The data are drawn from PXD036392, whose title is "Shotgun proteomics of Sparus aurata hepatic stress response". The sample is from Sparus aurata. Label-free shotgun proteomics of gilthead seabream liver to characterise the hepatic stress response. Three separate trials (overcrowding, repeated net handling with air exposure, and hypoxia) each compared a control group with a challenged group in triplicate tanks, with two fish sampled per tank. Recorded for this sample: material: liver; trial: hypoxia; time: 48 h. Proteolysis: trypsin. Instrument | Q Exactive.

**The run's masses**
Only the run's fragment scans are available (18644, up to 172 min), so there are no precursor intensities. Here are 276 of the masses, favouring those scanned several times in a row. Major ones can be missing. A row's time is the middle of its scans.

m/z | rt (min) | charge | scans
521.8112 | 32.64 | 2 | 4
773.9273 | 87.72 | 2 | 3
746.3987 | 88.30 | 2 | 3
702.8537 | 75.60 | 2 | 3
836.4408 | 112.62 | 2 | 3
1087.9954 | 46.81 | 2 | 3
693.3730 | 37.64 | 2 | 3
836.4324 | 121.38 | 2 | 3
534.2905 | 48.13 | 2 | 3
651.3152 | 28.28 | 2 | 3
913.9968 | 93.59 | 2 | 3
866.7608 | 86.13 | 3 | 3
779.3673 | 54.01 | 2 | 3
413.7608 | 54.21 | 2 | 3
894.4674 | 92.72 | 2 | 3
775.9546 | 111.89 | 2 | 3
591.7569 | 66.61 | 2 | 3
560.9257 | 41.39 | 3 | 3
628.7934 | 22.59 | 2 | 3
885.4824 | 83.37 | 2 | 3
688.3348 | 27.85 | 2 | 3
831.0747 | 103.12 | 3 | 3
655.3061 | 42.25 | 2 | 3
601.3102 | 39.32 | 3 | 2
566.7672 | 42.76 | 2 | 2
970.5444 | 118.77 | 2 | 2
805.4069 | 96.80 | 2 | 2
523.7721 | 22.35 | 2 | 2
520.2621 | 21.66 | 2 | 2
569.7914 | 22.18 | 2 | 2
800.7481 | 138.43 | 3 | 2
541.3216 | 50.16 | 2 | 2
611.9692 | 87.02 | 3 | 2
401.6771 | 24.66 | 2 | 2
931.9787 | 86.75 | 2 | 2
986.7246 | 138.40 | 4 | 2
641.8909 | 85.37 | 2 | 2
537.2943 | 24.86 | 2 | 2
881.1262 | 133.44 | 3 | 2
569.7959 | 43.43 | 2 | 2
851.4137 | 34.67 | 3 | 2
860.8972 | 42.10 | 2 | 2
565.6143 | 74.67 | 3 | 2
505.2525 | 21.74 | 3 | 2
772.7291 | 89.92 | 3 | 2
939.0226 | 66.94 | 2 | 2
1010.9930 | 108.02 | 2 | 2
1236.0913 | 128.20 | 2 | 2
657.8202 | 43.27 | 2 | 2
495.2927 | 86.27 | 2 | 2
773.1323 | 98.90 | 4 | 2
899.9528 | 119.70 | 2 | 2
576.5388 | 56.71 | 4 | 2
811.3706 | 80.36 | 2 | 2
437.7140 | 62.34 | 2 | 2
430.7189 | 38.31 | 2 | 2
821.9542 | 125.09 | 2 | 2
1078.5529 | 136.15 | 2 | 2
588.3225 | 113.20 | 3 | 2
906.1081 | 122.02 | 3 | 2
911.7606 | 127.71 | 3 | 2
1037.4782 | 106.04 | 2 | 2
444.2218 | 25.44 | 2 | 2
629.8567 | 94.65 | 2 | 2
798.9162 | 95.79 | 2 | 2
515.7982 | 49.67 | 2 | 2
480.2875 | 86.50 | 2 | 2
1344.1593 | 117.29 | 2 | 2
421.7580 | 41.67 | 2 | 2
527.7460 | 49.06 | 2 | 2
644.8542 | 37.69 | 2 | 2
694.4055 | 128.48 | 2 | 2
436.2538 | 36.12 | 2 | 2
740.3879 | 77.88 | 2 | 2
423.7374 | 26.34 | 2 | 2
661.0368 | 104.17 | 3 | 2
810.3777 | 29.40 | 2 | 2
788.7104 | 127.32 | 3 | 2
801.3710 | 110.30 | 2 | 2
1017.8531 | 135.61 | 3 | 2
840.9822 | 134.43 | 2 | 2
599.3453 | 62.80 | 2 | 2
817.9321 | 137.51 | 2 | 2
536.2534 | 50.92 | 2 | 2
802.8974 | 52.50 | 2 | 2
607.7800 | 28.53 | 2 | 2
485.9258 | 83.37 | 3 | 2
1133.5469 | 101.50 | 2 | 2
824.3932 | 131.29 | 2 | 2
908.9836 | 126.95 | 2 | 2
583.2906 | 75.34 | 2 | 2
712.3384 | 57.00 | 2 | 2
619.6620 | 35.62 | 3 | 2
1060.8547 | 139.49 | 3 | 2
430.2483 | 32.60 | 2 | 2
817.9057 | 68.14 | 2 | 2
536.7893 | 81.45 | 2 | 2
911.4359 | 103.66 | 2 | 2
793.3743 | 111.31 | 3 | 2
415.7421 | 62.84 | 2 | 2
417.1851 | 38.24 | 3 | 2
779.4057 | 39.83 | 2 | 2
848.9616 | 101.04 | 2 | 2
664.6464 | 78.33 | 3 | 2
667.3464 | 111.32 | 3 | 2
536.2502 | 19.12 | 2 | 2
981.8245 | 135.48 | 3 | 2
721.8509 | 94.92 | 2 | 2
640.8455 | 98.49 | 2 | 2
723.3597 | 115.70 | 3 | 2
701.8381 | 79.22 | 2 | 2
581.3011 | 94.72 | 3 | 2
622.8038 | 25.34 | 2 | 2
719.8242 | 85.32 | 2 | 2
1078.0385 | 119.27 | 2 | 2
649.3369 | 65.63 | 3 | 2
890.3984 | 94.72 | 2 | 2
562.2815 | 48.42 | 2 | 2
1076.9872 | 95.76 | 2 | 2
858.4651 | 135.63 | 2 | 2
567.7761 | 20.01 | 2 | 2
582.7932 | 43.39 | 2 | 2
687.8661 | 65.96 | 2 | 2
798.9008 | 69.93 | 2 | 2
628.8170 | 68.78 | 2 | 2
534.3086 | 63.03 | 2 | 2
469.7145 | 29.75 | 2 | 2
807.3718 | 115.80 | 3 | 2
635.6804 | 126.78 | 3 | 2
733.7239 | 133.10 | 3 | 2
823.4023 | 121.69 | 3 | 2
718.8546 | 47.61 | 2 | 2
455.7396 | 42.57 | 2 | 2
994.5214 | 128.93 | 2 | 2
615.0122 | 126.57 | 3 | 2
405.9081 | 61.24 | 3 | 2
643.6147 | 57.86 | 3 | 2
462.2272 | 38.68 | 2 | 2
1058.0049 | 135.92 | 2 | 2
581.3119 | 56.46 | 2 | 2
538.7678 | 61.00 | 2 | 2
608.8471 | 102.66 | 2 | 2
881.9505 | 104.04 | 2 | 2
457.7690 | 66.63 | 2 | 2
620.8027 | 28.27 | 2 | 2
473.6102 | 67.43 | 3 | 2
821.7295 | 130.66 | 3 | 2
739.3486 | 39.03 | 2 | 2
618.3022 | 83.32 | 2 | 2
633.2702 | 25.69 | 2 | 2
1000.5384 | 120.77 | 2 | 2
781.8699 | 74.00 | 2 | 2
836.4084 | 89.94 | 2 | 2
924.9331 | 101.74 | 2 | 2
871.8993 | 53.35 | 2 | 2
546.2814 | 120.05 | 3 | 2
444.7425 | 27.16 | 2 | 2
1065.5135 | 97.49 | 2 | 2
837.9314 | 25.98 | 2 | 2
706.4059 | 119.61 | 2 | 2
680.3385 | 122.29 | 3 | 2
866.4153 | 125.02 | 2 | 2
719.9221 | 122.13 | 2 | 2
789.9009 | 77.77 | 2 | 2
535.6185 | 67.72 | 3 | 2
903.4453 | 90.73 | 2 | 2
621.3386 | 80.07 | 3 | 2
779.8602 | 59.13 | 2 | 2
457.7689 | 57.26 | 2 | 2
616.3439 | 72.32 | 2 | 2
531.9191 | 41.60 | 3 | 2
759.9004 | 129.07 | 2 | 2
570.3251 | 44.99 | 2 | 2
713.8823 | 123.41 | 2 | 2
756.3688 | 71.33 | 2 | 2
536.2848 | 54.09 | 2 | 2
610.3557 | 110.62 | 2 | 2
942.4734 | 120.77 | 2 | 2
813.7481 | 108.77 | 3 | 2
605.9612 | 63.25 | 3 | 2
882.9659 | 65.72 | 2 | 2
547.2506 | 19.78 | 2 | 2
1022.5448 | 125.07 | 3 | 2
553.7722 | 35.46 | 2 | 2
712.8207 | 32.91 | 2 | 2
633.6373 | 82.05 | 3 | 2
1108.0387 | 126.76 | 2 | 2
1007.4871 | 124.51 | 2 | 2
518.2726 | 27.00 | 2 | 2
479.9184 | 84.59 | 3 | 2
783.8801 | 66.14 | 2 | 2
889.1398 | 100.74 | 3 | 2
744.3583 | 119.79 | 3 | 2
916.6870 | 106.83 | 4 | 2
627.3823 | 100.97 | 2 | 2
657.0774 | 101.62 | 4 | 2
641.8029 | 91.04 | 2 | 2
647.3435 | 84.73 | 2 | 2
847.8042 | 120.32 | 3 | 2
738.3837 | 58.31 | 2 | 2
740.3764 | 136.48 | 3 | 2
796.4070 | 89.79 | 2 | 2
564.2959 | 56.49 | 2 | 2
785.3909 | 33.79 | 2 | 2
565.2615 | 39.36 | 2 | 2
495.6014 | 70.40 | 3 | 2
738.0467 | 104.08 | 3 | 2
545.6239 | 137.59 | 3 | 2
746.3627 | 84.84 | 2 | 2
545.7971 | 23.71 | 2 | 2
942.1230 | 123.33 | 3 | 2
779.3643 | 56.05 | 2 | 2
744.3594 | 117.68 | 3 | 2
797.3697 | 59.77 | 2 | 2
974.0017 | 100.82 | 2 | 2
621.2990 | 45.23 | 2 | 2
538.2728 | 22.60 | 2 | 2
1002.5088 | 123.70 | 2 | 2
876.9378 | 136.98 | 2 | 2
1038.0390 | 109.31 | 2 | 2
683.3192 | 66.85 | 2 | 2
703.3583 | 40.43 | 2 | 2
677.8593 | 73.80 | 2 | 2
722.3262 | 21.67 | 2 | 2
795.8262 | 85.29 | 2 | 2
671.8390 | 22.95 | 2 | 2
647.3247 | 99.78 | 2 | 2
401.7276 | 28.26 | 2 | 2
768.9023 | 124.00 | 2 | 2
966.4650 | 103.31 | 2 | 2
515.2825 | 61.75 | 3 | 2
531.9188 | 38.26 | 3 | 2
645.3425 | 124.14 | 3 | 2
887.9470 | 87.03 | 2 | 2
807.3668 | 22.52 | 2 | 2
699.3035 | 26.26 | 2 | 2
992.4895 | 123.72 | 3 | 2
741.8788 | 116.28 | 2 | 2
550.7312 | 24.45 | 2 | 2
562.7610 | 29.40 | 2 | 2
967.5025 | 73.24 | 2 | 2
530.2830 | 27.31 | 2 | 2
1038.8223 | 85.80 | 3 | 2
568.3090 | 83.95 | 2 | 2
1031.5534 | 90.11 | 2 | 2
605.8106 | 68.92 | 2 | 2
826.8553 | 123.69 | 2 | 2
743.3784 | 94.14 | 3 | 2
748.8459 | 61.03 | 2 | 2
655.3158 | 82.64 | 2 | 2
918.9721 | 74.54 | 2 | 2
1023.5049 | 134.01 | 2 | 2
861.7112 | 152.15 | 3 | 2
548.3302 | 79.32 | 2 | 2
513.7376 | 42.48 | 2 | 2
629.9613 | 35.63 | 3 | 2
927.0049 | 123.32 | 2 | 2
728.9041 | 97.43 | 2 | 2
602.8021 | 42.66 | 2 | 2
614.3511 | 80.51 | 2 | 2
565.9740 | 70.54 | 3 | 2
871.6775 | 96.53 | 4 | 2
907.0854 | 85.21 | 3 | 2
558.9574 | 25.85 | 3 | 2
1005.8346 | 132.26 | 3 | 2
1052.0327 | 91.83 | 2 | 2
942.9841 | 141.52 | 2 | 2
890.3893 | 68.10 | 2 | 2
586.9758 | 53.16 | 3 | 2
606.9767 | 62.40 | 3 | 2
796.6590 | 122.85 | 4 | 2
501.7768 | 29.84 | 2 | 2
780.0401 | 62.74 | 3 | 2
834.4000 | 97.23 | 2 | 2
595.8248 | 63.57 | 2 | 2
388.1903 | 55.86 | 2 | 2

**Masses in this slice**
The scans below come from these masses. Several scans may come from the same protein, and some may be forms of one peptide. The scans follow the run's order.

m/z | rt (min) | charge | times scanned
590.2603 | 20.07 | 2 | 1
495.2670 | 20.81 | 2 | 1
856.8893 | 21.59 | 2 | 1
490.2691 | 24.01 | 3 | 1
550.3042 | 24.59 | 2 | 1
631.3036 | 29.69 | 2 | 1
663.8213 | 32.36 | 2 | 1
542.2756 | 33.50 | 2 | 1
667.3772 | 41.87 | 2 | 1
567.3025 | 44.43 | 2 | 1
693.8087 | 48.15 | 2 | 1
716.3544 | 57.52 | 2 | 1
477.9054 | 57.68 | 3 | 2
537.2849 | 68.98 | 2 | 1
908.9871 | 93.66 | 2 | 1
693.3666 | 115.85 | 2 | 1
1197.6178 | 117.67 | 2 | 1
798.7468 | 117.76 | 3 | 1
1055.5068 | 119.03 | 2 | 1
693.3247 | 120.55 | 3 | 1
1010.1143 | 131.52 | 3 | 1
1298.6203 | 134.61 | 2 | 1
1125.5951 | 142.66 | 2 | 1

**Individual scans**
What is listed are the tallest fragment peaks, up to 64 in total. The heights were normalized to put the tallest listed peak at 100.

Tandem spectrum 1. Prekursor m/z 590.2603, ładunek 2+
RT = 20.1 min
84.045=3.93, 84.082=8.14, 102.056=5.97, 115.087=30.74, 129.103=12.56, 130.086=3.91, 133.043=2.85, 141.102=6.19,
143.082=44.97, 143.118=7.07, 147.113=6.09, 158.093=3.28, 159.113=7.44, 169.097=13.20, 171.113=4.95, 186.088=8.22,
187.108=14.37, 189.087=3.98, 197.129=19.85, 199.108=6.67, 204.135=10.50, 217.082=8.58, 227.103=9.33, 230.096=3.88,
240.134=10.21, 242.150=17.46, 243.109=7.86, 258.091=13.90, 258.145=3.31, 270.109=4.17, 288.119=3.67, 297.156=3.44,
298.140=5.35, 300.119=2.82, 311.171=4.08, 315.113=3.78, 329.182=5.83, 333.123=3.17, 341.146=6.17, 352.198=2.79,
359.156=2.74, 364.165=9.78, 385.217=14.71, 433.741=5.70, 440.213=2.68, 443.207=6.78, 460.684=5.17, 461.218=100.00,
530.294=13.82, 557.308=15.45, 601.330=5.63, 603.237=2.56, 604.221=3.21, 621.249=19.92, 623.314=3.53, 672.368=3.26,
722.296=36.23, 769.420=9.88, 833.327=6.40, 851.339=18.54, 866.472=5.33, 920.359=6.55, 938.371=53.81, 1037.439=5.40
Peptide candidates:
#1 AAVSETC[Carbamidomethyl]PC[Carbamidomethyl]GK (99%)
From: inorganic diphosphatase (PPA1, A0A671XX14)
Identified fragments:
- 147.113: y1
- 204.135: y2
- 364.165: y3
- 461.218: y4
- 621.249: y5
- 722.296: y6
- 851.339: y7
- 938.371: y8
- 1037.439: y9
- 143.082: b2
- 242.150: b3
- 329.182: b4
- 129.103: y1-H2O
- 130.086: y1-NH3
- 187.108: y2-NH3
- 443.207: y4-H2O
- 604.221: y5-NH3
- 833.327: y7-H2O
- 920.359: y8-H2O
- 460.684: y8-H2O^2
- 311.171: b4-H2O
- 440.213: b5-H2O
- 115.087: a2
- 143.118: AV-CO internal
- 171.113: AV internal
- 189.087: SE-CO internal
- 217.082: SE internal
- 230.096: C[Carbamidomethyl]P-CO internal
- 258.091: C[Carbamidomethyl]P internal
- 315.113: PC[Carbamidomethyl]G internal
- 84.045: immonium E-H2O
- 84.082: immonium K-NH3
- 102.056: immonium E
- 133.043: immonium C(cam)
Probably mixed in: EKPAGSAEPEPAAPAQSK, charge 3, m/z 588.96; its peaks: b2 258.145, y5 530.294, y6 601.330, y7 672.368, y8 769.420

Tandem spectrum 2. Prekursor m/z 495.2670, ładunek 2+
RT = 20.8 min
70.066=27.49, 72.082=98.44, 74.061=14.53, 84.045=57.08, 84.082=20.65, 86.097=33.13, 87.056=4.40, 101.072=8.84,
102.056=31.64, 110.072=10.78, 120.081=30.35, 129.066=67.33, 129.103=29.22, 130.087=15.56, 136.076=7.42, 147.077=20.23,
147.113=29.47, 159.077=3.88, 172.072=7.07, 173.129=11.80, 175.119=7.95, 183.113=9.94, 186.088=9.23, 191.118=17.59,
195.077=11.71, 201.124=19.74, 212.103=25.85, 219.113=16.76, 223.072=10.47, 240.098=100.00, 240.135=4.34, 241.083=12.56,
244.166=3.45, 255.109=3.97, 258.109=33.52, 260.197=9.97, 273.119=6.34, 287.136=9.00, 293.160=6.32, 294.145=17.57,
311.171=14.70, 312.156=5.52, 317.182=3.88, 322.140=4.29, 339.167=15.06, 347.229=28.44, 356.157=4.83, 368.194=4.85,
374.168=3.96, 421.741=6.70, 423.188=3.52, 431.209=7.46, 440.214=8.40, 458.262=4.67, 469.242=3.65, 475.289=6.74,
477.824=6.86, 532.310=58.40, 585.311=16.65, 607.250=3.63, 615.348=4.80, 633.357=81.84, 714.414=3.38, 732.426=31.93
Peptide candidates:
#1 EQVTGQSLK (99%)
From: Carboxylesterase type B domain-containing protein (A0A671U713)
Identified fragments:
- 147.113: y1
- 260.197: y2
- 347.229: y3
- 475.289: y4
- 532.310: y5
- 633.357: y6
- 317.182: y6^2
- 732.426: y7
- 258.109: b2
- 129.103: y1-H2O
- 130.087: y1-NH3
- 458.262: y4-NH3
- 615.348: y6-H2O
- 714.414: y7-H2O
- 421.741: y8-H2O^2
- 240.098: b2-H2O
- 241.083: b2-NH3
- 339.167: b3-H2O
- 440.214: b4-H2O
- 102.056: a1
- 159.077: TG internal
- 173.129: VT-CO internal
- 183.113: VT-H2O internal
- 186.088: GQ internal
- 201.124: VT internal
- 255.109: GQS-H2O internal
- 273.119: GQS internal
- 287.136: TGQ internal
- 374.168: TGQS internal
- 72.082: immonium V
- 74.061: immonium T
- 84.045: immonium E-H2O
- 84.082: immonium K-NH3
- 86.097: immonium L/I
- 101.072: immonium Q

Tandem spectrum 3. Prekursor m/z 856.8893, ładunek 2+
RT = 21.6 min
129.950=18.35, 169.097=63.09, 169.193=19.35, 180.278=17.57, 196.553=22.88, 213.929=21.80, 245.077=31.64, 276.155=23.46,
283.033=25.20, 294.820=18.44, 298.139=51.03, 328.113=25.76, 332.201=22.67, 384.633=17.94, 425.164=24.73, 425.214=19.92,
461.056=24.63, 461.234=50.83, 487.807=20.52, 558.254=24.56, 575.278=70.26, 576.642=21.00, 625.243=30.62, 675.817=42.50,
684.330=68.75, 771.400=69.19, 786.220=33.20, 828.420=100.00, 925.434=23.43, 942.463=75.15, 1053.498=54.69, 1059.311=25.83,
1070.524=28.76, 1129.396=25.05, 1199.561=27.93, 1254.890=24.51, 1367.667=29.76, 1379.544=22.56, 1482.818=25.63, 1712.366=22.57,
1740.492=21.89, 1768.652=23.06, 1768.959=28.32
Peptide candidates:
#1 EDTPAEQNGPVNGQEK (99%)
From: Heat shock protein 4b (HSPA4, A0A671WZW0)
Identified fragments:
- 276.155: y2
- 461.234: y4
- 575.278: y5
- 771.400: y7
- 828.420: y8
- 942.463: y9
- 1070.524: y10
- 1199.561: y11
- 1367.667: y13
- 684.330: y13^2
- 245.077: b2
- 558.254: y5-NH3
- 925.434: y9-NH3
- 1053.498: y10-NH3
- 675.817: y13-NH3^2
- 328.113: b3-H2O
- 425.164: b4-H2O
- 625.243: b6-H2O
- 169.097: PA internal
- 298.139: PAE internal

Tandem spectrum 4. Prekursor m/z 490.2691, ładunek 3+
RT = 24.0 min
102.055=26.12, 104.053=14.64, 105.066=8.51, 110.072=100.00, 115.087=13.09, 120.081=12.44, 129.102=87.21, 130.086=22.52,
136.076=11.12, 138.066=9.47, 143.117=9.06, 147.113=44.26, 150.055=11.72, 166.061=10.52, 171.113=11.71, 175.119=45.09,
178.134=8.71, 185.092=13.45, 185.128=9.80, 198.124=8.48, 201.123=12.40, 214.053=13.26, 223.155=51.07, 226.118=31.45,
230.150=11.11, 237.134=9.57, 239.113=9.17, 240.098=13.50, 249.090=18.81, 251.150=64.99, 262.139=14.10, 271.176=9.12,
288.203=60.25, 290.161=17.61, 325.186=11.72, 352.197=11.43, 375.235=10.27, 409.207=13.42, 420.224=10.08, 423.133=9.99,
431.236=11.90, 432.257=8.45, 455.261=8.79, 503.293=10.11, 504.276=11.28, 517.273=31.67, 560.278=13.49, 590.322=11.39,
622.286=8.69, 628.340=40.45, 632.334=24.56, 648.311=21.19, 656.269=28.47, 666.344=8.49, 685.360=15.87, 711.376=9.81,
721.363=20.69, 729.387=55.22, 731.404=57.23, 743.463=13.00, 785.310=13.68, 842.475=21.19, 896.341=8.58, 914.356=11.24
Peptide candidates: unassigned
Seems to contain ions of: TKPQVEESC[Carbamidomethyl]FDK, charge 3, m/z 489.90; its peaks: y1 147.113, b2 230.150, y2 262.139, y3 409.207, b4 455.261, y5 656.269, y6 785.310, y7 914.356

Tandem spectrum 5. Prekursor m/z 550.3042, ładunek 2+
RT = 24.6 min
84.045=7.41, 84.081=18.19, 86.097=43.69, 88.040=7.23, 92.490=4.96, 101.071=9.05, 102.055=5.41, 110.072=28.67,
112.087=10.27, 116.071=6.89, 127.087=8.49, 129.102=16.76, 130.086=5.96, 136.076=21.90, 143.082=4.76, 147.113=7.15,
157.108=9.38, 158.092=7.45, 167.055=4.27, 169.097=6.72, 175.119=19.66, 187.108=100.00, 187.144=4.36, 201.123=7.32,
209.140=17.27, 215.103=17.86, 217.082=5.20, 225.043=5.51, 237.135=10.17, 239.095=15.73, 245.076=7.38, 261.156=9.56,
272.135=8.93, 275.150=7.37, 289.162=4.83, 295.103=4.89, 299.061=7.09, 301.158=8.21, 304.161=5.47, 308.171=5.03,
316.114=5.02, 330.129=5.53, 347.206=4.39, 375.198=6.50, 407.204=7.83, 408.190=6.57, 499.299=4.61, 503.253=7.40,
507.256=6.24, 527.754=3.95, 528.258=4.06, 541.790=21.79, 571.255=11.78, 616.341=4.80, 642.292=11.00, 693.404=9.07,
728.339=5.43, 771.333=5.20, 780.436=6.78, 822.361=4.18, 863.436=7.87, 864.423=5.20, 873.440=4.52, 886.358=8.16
Peptide candidates:
#1 RYSPPPIGGR (98%)
From: Fibrinogen beta chain (fgb, A0A671UJ46)
Identified fragments:
- 175.119: y1
- 289.162: y3
- 499.299: y5
- 693.404: y7
- 347.206: y7^2
- 780.436: y8
- 407.204: b3
- 301.158: b5^2
- 157.108: y1-H2O
- 158.092: y1-NH3
- 272.135: y3-NH3
- 541.790: p-NH3^2
- 86.097: immonium L/I
- 112.087: immonium R-NH3
- 136.076: immonium Y

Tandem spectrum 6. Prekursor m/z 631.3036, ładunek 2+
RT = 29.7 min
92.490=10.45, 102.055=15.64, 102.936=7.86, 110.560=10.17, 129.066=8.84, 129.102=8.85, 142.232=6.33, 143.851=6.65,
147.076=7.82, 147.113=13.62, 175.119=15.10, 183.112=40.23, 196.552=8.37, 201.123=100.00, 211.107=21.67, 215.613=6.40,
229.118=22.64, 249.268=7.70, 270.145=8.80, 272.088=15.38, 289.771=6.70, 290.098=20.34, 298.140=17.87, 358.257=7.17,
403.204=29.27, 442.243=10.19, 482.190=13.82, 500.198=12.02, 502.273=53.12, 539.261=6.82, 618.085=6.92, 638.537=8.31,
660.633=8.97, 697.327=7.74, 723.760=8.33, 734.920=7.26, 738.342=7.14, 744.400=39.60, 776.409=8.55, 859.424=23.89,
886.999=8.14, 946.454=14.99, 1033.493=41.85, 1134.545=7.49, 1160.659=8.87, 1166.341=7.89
Peptide candidates:
#1 EVSSDIEVNNR (99%)
From: Glycine N-acyltransferase-like protein (LOC115596305, A0A671YNK0)
Identified fragments:
- 175.119: y1
- 403.204: y3
- 502.273: y4
- 744.400: y6
- 859.424: y7
- 946.454: y8
- 1033.493: y9
- 229.118: b2
- 211.107: b2-H2O
- 298.140: b3-H2O
- 500.198: b5-H2O
- 102.055: a1
- 201.123: a2
- 272.088: SSD-H2O internal
- 290.098: SSD internal

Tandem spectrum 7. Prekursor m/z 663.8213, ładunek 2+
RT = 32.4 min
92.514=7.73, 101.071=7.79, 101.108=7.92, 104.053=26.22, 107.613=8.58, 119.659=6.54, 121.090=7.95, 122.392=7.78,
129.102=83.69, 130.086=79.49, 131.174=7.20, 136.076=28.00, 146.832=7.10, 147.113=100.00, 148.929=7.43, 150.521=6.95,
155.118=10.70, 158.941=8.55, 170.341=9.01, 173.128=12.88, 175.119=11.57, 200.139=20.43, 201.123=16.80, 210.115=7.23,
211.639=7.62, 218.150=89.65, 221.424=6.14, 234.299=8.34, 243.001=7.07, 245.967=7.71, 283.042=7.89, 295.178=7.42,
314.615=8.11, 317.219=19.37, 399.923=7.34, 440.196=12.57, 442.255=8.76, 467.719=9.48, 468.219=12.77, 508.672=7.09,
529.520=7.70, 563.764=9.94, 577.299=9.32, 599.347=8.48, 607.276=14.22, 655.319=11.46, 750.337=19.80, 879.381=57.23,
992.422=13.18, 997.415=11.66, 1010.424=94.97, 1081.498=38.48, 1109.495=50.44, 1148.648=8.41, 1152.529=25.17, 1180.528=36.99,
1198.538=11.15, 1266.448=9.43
Peptide candidates:
#1 LSYDRDEMVAK (99%)
From: Transaldolase (TALDO1, A0A671TRA6)
Identified fragments:
- 147.113: y1
- 218.150: y2
- 317.219: y3
- 577.299: y5
- 563.764: y9^2
- 607.276: y10^2
- 201.123: b2
- 750.337: b6
- 879.381: b7
- 440.196: b7^2
- 1010.424: b8
- 1109.495: b9
- 1180.528: b10
- 129.102: y1-H2O
- 130.086: y1-NH3
- 200.139: y2-H2O
- 992.422: b8-H2O
- 173.128: a2
- 1081.498: a9
- 1152.529: a10
- 101.108: immonium K
- 104.053: immonium M
- 136.076: immonium Y

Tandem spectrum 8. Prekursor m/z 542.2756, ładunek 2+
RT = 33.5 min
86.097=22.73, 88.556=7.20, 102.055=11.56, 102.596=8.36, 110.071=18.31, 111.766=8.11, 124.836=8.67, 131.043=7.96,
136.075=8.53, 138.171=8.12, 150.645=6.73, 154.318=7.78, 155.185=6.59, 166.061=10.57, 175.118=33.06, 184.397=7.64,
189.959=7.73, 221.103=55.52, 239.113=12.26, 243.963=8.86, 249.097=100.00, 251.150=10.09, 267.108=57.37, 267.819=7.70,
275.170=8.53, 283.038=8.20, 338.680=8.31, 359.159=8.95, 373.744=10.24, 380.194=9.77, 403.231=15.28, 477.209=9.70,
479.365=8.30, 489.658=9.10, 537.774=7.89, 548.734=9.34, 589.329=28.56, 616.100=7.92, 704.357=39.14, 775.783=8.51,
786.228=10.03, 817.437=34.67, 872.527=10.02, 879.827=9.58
Peptide candidates:
#1 EHIDSVLDR (99%)
From: a variant or close relative of Tubulin alpha chain (LOC115577038, A0A671YW87)
Identified fragments:
- 175.118: y1
- 403.231: y3
- 589.329: y5
- 704.357: y6
- 817.437: y7
- 267.108: b2
- 380.194: b3
- 249.097: b2-H2O
- 477.209: b4-H2O
- 102.055: a1
- 239.113: a2
- 251.150: HI internal
- 86.097: immonium L/I
- 110.071: immonium H

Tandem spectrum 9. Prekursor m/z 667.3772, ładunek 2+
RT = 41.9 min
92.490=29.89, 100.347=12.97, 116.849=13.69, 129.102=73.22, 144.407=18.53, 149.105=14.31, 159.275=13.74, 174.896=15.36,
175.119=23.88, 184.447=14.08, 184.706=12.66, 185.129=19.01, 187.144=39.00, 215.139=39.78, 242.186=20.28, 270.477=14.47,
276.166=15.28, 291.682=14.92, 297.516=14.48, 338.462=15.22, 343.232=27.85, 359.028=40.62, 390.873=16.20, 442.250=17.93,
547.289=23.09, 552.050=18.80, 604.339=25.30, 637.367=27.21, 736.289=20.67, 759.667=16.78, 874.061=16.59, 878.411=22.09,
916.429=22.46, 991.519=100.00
Peptide candidates:
#1 KLTPEQYVVTR (99%)
From: Peptide-methionine (R)-S-oxide reductase (msrb2, A0A671WAF9)
Identified fragments:
- 175.119: y1
- 276.166: y2
- 637.367: y5
- 991.519: y8
- 242.186: b2
- 343.232: b3

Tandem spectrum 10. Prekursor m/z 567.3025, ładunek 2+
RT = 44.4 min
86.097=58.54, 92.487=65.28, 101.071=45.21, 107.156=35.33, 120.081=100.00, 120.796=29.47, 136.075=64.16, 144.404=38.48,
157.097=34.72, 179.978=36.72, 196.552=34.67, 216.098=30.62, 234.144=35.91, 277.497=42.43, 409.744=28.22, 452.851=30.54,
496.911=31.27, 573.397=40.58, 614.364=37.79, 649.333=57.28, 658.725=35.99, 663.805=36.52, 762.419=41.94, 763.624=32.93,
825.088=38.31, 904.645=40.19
Peptide candidates:
#1 VGSQIAC[Carbamidomethyl]ALSK (90%)
From: Zgc:136858 (zgc:136858, A0A671VCB2)
Identified fragments:
- 234.144: y2
- 649.333: y6
- 762.419: y7
- 157.097: b2
- 86.097: immonium L/I
- 101.071: immonium Q

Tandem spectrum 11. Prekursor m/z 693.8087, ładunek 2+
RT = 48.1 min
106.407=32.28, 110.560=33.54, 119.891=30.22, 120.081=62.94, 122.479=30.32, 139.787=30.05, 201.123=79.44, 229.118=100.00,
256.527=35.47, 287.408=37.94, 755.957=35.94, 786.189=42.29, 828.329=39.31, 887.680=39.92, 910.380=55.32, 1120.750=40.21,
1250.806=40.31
Peptide candidates:
#1 VEFTTGEEMESK (60%)
From: Eukaryotic translation initiation factor 4 gamma, 1a (EIF4G1, A0A671UT41), if the peptide is right
Identified fragments:
- 910.380: y8
- 229.118: b2
- 201.123: a2
- 120.081: immonium F

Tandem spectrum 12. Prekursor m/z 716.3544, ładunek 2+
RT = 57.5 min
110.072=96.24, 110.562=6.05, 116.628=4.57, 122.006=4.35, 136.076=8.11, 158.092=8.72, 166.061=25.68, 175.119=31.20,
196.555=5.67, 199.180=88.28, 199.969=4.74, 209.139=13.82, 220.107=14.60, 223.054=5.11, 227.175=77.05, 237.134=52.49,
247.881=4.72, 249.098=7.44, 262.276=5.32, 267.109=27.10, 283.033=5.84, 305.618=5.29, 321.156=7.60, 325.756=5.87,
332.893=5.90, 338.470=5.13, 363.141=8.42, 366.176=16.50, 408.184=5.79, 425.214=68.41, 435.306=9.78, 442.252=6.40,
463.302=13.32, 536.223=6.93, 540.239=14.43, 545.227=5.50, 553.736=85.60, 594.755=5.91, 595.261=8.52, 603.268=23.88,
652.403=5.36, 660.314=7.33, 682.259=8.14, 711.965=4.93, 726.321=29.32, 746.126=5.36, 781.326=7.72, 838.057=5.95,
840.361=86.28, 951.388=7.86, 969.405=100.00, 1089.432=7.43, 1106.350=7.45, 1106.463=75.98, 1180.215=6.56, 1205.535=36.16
Peptide candidates:
#1 IIVHENWDSYR (99%)
From: pancreatic elastase II (LOC115584397, A0A671X997)
Identified fragments:
- 175.119: y1
- 425.214: y3
- 540.239: y4
- 726.321: y5
- 840.361: y6
- 969.405: y7
- 1106.463: y8
- 553.736: y8^2
- 1205.535: y9
- 603.268: y9^2
- 227.175: b2
- 463.302: b4
- 158.092: y1-NH3
- 321.156: y2-NH3
- 408.184: y3-NH3
- 951.388: y7-H2O
- 1089.432: y8-NH3
- 545.227: y8-NH3^2
- 594.755: y9-NH3^2
- 199.180: a2
- 435.306: a4
- 209.139: VH-CO internal
- 237.134: VH internal
- 249.098: HE-H2O internal
- 267.109: HE internal
- 366.176: VHE internal
- 110.072: immonium H
- 136.076: immonium Y
- 595.261: y9-NH3^2 iso1

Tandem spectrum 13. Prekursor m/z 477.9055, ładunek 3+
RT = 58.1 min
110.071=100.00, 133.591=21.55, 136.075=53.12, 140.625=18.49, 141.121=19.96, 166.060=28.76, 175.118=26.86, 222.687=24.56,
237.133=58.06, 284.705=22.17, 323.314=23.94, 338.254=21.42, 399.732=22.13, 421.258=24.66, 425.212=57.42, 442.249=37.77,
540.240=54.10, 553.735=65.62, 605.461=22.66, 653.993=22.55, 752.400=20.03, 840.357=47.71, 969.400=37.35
The same neutral mass as scan 12, in a different charge state. Shared peaks include scan 12's y1, y3, y4, y6, y7 and y8^2.
Peptide candidates:
#1 IIVHENWDSYR (99%)
From: pancreatic elastase II (LOC115584397, A0A671X997)
Identified fragments:
- 175.118: y1
- 425.212: y3
- 540.240: y4
- 840.357: y6
- 969.400: y7
- 553.735: y8^2
- 237.133: VH internal
- 110.071: immonium H
- 136.075: immonium Y

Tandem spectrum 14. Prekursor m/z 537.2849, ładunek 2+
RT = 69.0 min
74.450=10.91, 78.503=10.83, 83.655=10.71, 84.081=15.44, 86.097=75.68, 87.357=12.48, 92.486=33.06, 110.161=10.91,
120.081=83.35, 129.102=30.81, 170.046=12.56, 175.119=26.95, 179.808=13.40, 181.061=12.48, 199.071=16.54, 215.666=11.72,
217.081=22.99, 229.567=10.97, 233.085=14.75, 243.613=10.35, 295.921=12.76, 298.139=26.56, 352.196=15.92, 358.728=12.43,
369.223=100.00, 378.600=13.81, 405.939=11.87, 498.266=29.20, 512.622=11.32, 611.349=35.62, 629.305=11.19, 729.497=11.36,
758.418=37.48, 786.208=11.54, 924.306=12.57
Peptide candidates:
#1 ESVFLEPPR (99%)
From: UDP-glucuronosyltransferase (UGT1A1, A0A671XNX3)
Identified fragments:
- 175.119: y1
- 369.223: y3
- 498.266: y4
- 611.349: y5
- 758.418: y6
- 217.081: b2
- 352.196: y3-NH3
- 199.071: b2-H2O
- 298.139: b3-H2O
- 86.097: immonium L/I
- 120.081: immonium F

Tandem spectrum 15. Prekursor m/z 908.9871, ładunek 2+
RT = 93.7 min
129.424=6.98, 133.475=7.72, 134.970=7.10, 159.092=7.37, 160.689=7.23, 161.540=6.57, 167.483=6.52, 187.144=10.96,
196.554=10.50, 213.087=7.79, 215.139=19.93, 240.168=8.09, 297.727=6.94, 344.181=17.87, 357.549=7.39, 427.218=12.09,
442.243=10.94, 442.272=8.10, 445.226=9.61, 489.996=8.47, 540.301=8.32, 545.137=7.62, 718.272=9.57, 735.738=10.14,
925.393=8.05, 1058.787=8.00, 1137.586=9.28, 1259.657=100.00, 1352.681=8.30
Peptide candidates:
#1 TLETLPENSVIGTSSLR (90%)
From: Porphobilinogen deaminase (HMBS, A0A671UJS0)
Identified fragments:
- 1259.657: y12
- 215.139: b2
- 344.181: b3
- 445.226: b4
- 427.218: b4-H2O
- 540.301: b5-H2O
- 187.144: a2

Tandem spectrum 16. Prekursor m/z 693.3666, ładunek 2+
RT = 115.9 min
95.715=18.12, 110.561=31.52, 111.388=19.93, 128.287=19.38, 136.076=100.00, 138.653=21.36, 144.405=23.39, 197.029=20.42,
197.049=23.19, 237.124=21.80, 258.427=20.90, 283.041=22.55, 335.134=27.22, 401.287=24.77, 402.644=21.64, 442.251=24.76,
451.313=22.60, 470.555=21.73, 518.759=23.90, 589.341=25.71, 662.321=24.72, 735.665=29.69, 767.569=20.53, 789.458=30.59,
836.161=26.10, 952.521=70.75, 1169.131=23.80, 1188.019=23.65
Peptide candidates:
#1 YGNVYSIFIGPR (80%)
From: Cytochrome P450, family 2, subfamily X, polypeptide 9 (LOC115586055, A0A671VJ39), if the peptide is right
Identified fragments:
- 589.341: y5
- 789.458: y7
- 952.521: y8
- 335.134: b3
- 136.076: immonium Y

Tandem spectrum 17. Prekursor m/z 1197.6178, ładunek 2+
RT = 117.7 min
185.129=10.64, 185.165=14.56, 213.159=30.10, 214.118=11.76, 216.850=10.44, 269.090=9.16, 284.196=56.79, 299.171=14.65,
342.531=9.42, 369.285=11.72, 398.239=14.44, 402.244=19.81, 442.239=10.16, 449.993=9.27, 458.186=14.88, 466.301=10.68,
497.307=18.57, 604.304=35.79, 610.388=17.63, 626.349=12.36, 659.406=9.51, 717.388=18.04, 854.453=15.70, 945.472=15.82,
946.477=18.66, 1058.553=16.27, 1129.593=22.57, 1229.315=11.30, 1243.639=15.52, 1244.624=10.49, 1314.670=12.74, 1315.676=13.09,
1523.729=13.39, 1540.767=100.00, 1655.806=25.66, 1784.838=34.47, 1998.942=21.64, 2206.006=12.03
Peptide candidates:
#1 VIAINVEDPEANALNNISDVQR (99%)
From: inorganic diphosphatase (PPA1, A0A671XX14)
Identified fragments:
- 402.244: y3
- 604.304: y5
- 717.388: y6
- 945.472: y8
- 1058.553: y9
- 1129.593: y10
- 1243.639: y11
- 1314.670: y12
- 1540.767: y14
- 1655.806: y15
- 1784.838: y16
- 213.159: b2
- 284.196: b3
- 610.388: b6
- 854.453: b8
- 1523.729: y14-NH3
- 185.165: a2
- 185.129: IA internal
- 214.118: NV internal
- 299.171: AIN internal
- 398.239: AINV internal
- 458.186: NVED internal
- 946.477: y8 iso1
- 1315.676: y12 iso1

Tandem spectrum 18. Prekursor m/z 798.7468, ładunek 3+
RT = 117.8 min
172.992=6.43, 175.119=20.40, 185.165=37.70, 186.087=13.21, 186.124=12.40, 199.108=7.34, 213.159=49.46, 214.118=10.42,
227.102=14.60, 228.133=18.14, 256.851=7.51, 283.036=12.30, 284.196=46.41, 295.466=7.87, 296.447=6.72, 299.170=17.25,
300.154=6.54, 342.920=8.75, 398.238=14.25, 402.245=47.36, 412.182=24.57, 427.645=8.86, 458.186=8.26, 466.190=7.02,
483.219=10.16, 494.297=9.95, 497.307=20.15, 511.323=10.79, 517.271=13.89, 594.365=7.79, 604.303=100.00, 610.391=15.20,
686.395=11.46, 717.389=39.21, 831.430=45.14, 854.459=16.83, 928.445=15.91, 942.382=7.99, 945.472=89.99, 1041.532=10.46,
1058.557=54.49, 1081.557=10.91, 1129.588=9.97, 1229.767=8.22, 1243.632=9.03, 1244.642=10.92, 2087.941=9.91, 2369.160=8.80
The same neutral mass as scan 17, at another charge and at about the same time. The peaks in common include scan 17's b8, y3, y5, y6, y8, y9, y10 and y11.
Peptide candidates:
#1 VIAINVEDPEANALNNISDVQR (99%)
From: inorganic diphosphatase (PPA1, A0A671XX14)
Identified fragments:
- 175.119: y1
- 402.245: y3
- 517.271: y4
- 604.303: y5
- 717.389: y6
- 831.430: y7
- 945.472: y8
- 1058.557: y9
- 1129.588: y10
- 1243.632: y11
- 213.159: b2
- 284.196: b3
- 511.323: b5
- 610.391: b6
- 854.459: b8
- 928.445: y8-NH3
- 1041.532: y9-NH3
- 494.297: b5-NH3
- 185.165: a2
- 186.087: AN internal
- 186.124: NV-CO internal
- 199.108: PE-CO internal
- 214.118: NV internal
- 227.102: PE internal
- 228.133: IN internal
- 299.170: AIN internal
- 398.238: AINV internal
- 412.182: PEAN internal
- 458.186: NVED internal
- 483.219: PEANA internal
- 1244.642: y11 iso1

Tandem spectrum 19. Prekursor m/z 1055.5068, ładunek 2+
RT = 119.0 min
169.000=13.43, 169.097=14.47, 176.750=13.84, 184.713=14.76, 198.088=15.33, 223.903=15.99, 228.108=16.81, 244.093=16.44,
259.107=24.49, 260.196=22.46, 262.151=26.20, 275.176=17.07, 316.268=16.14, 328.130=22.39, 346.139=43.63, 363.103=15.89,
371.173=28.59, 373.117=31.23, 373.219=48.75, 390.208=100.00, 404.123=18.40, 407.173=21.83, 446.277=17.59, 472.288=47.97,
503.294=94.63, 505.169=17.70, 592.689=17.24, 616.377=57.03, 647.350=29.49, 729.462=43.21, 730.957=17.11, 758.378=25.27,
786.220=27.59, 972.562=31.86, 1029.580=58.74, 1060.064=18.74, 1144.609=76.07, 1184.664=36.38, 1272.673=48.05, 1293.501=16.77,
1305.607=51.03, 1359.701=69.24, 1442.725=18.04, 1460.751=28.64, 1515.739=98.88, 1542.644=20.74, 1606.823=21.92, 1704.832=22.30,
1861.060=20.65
Peptide candidates:
#1 VFC[Carbamidomethyl]DQTSQN[Deamidated]GGWLLIQSR (99%)
From: Fibrinogen beta chain (fgb, A0A671UJ46)
Identified fragments:
- 262.151: y2
- 390.208: y3
- 503.294: y4
- 616.377: y5
- 729.462: y6
- 972.562: y8
- 1029.580: y9
- 1144.609: y10
- 1272.673: y11
- 1359.701: y12
- 1460.751: y13
- 407.173: b3
- 1442.725: y13-H2O
- 244.093: DQ internal
- 404.123: C[Carbamidomethyl]DQ internal
- 505.169: C[Carbamidomethyl]DQT internal

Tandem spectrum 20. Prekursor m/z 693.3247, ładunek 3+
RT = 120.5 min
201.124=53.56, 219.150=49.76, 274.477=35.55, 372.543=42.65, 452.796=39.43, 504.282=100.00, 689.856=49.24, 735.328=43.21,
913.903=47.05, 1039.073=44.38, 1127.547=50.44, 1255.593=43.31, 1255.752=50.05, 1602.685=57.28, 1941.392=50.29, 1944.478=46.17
Peptide candidates:
#1 DSQMYVVQPDTFYPPYK (60%)
From: Fibrinogen beta chain (fgb, A0A671UJ46), if the peptide is right
Identified fragments:
- 504.282: y4
- 1127.547: y9
- 1255.593: y10

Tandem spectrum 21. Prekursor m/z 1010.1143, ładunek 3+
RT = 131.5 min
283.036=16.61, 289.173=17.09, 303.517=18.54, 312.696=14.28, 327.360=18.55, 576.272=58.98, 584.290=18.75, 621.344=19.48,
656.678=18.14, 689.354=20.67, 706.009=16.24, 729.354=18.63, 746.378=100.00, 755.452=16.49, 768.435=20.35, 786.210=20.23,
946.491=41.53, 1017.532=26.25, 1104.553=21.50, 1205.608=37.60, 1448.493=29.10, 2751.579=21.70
Peptide candidates:
#1 TTSC[Carbamidomethyl]C[Carbamidomethyl]FGGPDYSDLYVTSASLGLGQSER (90%)
From: Regucalcin (RGN, A0A671YSJ5)
Identified fragments:
- 576.272: y5
- 689.354: y6
- 746.378: y7
- 946.491: y9
- 1017.532: y10
- 1104.553: y11
- 1205.608: y12
- 1448.493: b13
- 729.354: y7-NH3

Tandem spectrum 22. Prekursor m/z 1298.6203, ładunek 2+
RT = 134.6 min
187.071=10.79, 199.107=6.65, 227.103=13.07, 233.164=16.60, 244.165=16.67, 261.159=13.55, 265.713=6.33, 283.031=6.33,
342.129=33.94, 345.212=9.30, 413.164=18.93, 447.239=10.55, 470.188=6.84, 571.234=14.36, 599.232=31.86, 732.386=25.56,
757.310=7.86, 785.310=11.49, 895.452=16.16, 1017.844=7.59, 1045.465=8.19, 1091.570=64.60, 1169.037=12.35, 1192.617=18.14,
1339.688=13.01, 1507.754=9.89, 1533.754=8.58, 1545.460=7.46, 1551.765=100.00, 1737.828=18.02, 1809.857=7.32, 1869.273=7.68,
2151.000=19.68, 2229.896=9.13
Peptide candidates:
#1 FIWPEDAGEPDFTPVYGTTQTPK (99%)
From: Cytochrome P450, family 2, subfamily X, polypeptide 9 (LOC115586055, A0A671VJ39)
Identified fragments:
- 244.165: y2
- 345.212: y3
- 732.386: y7
- 895.452: y8
- 1091.570: y10
- 1192.617: y11
- 1339.688: y12
- 1551.765: y14
- 1737.828: y16
- 261.159: b2
- 447.239: b3
- 1045.465: b9
- 1533.754: y14-H2O
- 233.164: a2
- 187.071: DA internal
- 199.107: TP internal
- 227.103: PE internal
- 342.129: PED internal
- 413.164: PEDA internal
- 470.188: PEDAG internal
- 599.232: PEDAGE internal

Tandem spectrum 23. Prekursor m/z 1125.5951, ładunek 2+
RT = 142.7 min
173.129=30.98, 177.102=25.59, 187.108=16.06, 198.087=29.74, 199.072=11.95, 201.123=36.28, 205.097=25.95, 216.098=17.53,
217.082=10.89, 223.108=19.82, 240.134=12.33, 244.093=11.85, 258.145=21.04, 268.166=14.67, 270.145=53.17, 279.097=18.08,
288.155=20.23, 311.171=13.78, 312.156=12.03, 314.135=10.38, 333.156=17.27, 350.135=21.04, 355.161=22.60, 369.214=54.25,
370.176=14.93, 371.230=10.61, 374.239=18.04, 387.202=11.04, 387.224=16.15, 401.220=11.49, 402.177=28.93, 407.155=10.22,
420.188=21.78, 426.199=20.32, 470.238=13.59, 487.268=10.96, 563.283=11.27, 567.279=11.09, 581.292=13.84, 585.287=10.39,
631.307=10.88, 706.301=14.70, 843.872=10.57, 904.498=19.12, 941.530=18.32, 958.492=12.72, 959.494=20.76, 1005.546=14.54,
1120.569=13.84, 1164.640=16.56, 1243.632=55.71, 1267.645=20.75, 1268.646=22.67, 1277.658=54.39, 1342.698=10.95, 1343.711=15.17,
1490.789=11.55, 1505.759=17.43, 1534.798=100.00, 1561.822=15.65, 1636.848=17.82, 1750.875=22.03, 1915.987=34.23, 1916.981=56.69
Peptide candidates:
#1 TVSVIDTPGIFDTSITDVELK (90%)
From: Zgc:171452 (A0A671YRD9)
Identified fragments:
- 904.498: y8
- 1005.546: y9
- 1120.569: y10
- 1267.645: y11
- 1534.798: y14
- 1750.875: y16
- 201.123: b2
- 288.155: b3
- 387.224: b4
- 371.230: y3-H2O
- 270.145: b3-H2O
- 369.214: b4-H2O
- 173.129: a2
- 268.166: PGI internal
- 314.135: DTP internal
- 631.307: PGIFDT internal
- 1268.646: y11 iso1

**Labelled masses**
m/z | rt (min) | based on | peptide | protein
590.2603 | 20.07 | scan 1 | AAVSETC[Carbamidomethyl]PC[Carbamidomethyl]GK | PPA1
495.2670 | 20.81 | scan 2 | EQVTGQSLK | Carboxylesterase type B domain-containing protein (A0A671U713)
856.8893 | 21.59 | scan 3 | EDTPAEQNGPVNGQEK | HSPA4
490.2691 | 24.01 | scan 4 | not assigned | -
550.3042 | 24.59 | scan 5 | RYSPPPIGGR | fgb
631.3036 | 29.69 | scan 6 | EVSSDIEVNNR | Glycine N-acyltransferase-like protein (A0A671YNK0)
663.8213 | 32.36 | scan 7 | LSYDRDEMVAK | TALDO1
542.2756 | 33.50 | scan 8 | EHIDSVLDR | a variant or close relative of Tubulin alpha chain (A0A671YW87)
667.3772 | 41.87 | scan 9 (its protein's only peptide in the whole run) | KLTPEQYVVTR | msrb2 (rests on one peptide)
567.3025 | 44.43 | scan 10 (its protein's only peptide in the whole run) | VGSQIAC[Carbamidomethyl]ALSK | Zgc:136858 (A0A671VCB2) (rests on one peptide)
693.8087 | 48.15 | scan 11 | VEFTTGEEMESK (uncertain) | EIF4G1, if the peptide is right
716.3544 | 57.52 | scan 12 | IIVHENWDSYR | pancreatic elastase II (A0A671X997)
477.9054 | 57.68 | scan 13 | IIVHENWDSYR | pancreatic elastase II (A0A671X997)
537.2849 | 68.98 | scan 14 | ESVFLEPPR | UGT1A1
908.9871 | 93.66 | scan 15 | TLETLPENSVIGTSSLR | HMBS
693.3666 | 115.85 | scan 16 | YGNVYSIFIGPR (uncertain) | Cytochrome P450, family 2, subfamily X, polypeptide 9 (A0A671VJ39), if the peptide is right
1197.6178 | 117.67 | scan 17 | VIAINVEDPEANALNNISDVQR | PPA1
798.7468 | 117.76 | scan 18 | VIAINVEDPEANALNNISDVQR | PPA1
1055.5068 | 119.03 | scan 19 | VFC[Carbamidomethyl]DQTSQN[Deamidated]GGWLLIQSR | fgb
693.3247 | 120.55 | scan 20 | DSQMYVVQPDTFYPPYK (uncertain) | fgb, if the peptide is right
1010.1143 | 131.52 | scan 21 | TTSC[Carbamidomethyl]C[Carbamidomethyl]FGGPDYSDLYVTSASLGLGQSER | RGN
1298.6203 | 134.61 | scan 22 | FIWPEDAGEPDFTPVYGTTQTPK | Cytochrome P450, family 2, subfamily X, polypeptide 9 (A0A671VJ39)
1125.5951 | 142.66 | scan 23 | TVSVIDTPGIFDTSITDVELK | Zgc:171452 (A0A671YRD9)

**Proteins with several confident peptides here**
- Scans 1, 17 and 18: 2 peptides of inorganic diphosphatase (PPA1, A0A671XX14). These scans cover residues 157-178 and 264-274 of its 291 residues.
- Scans 5 and 19: 2 peptides of Fibrinogen beta chain (fgb, A0A671UJ46). These scans cover residues 59-68 and 270-287 of its 493 residues. Scan 20 may belong here too.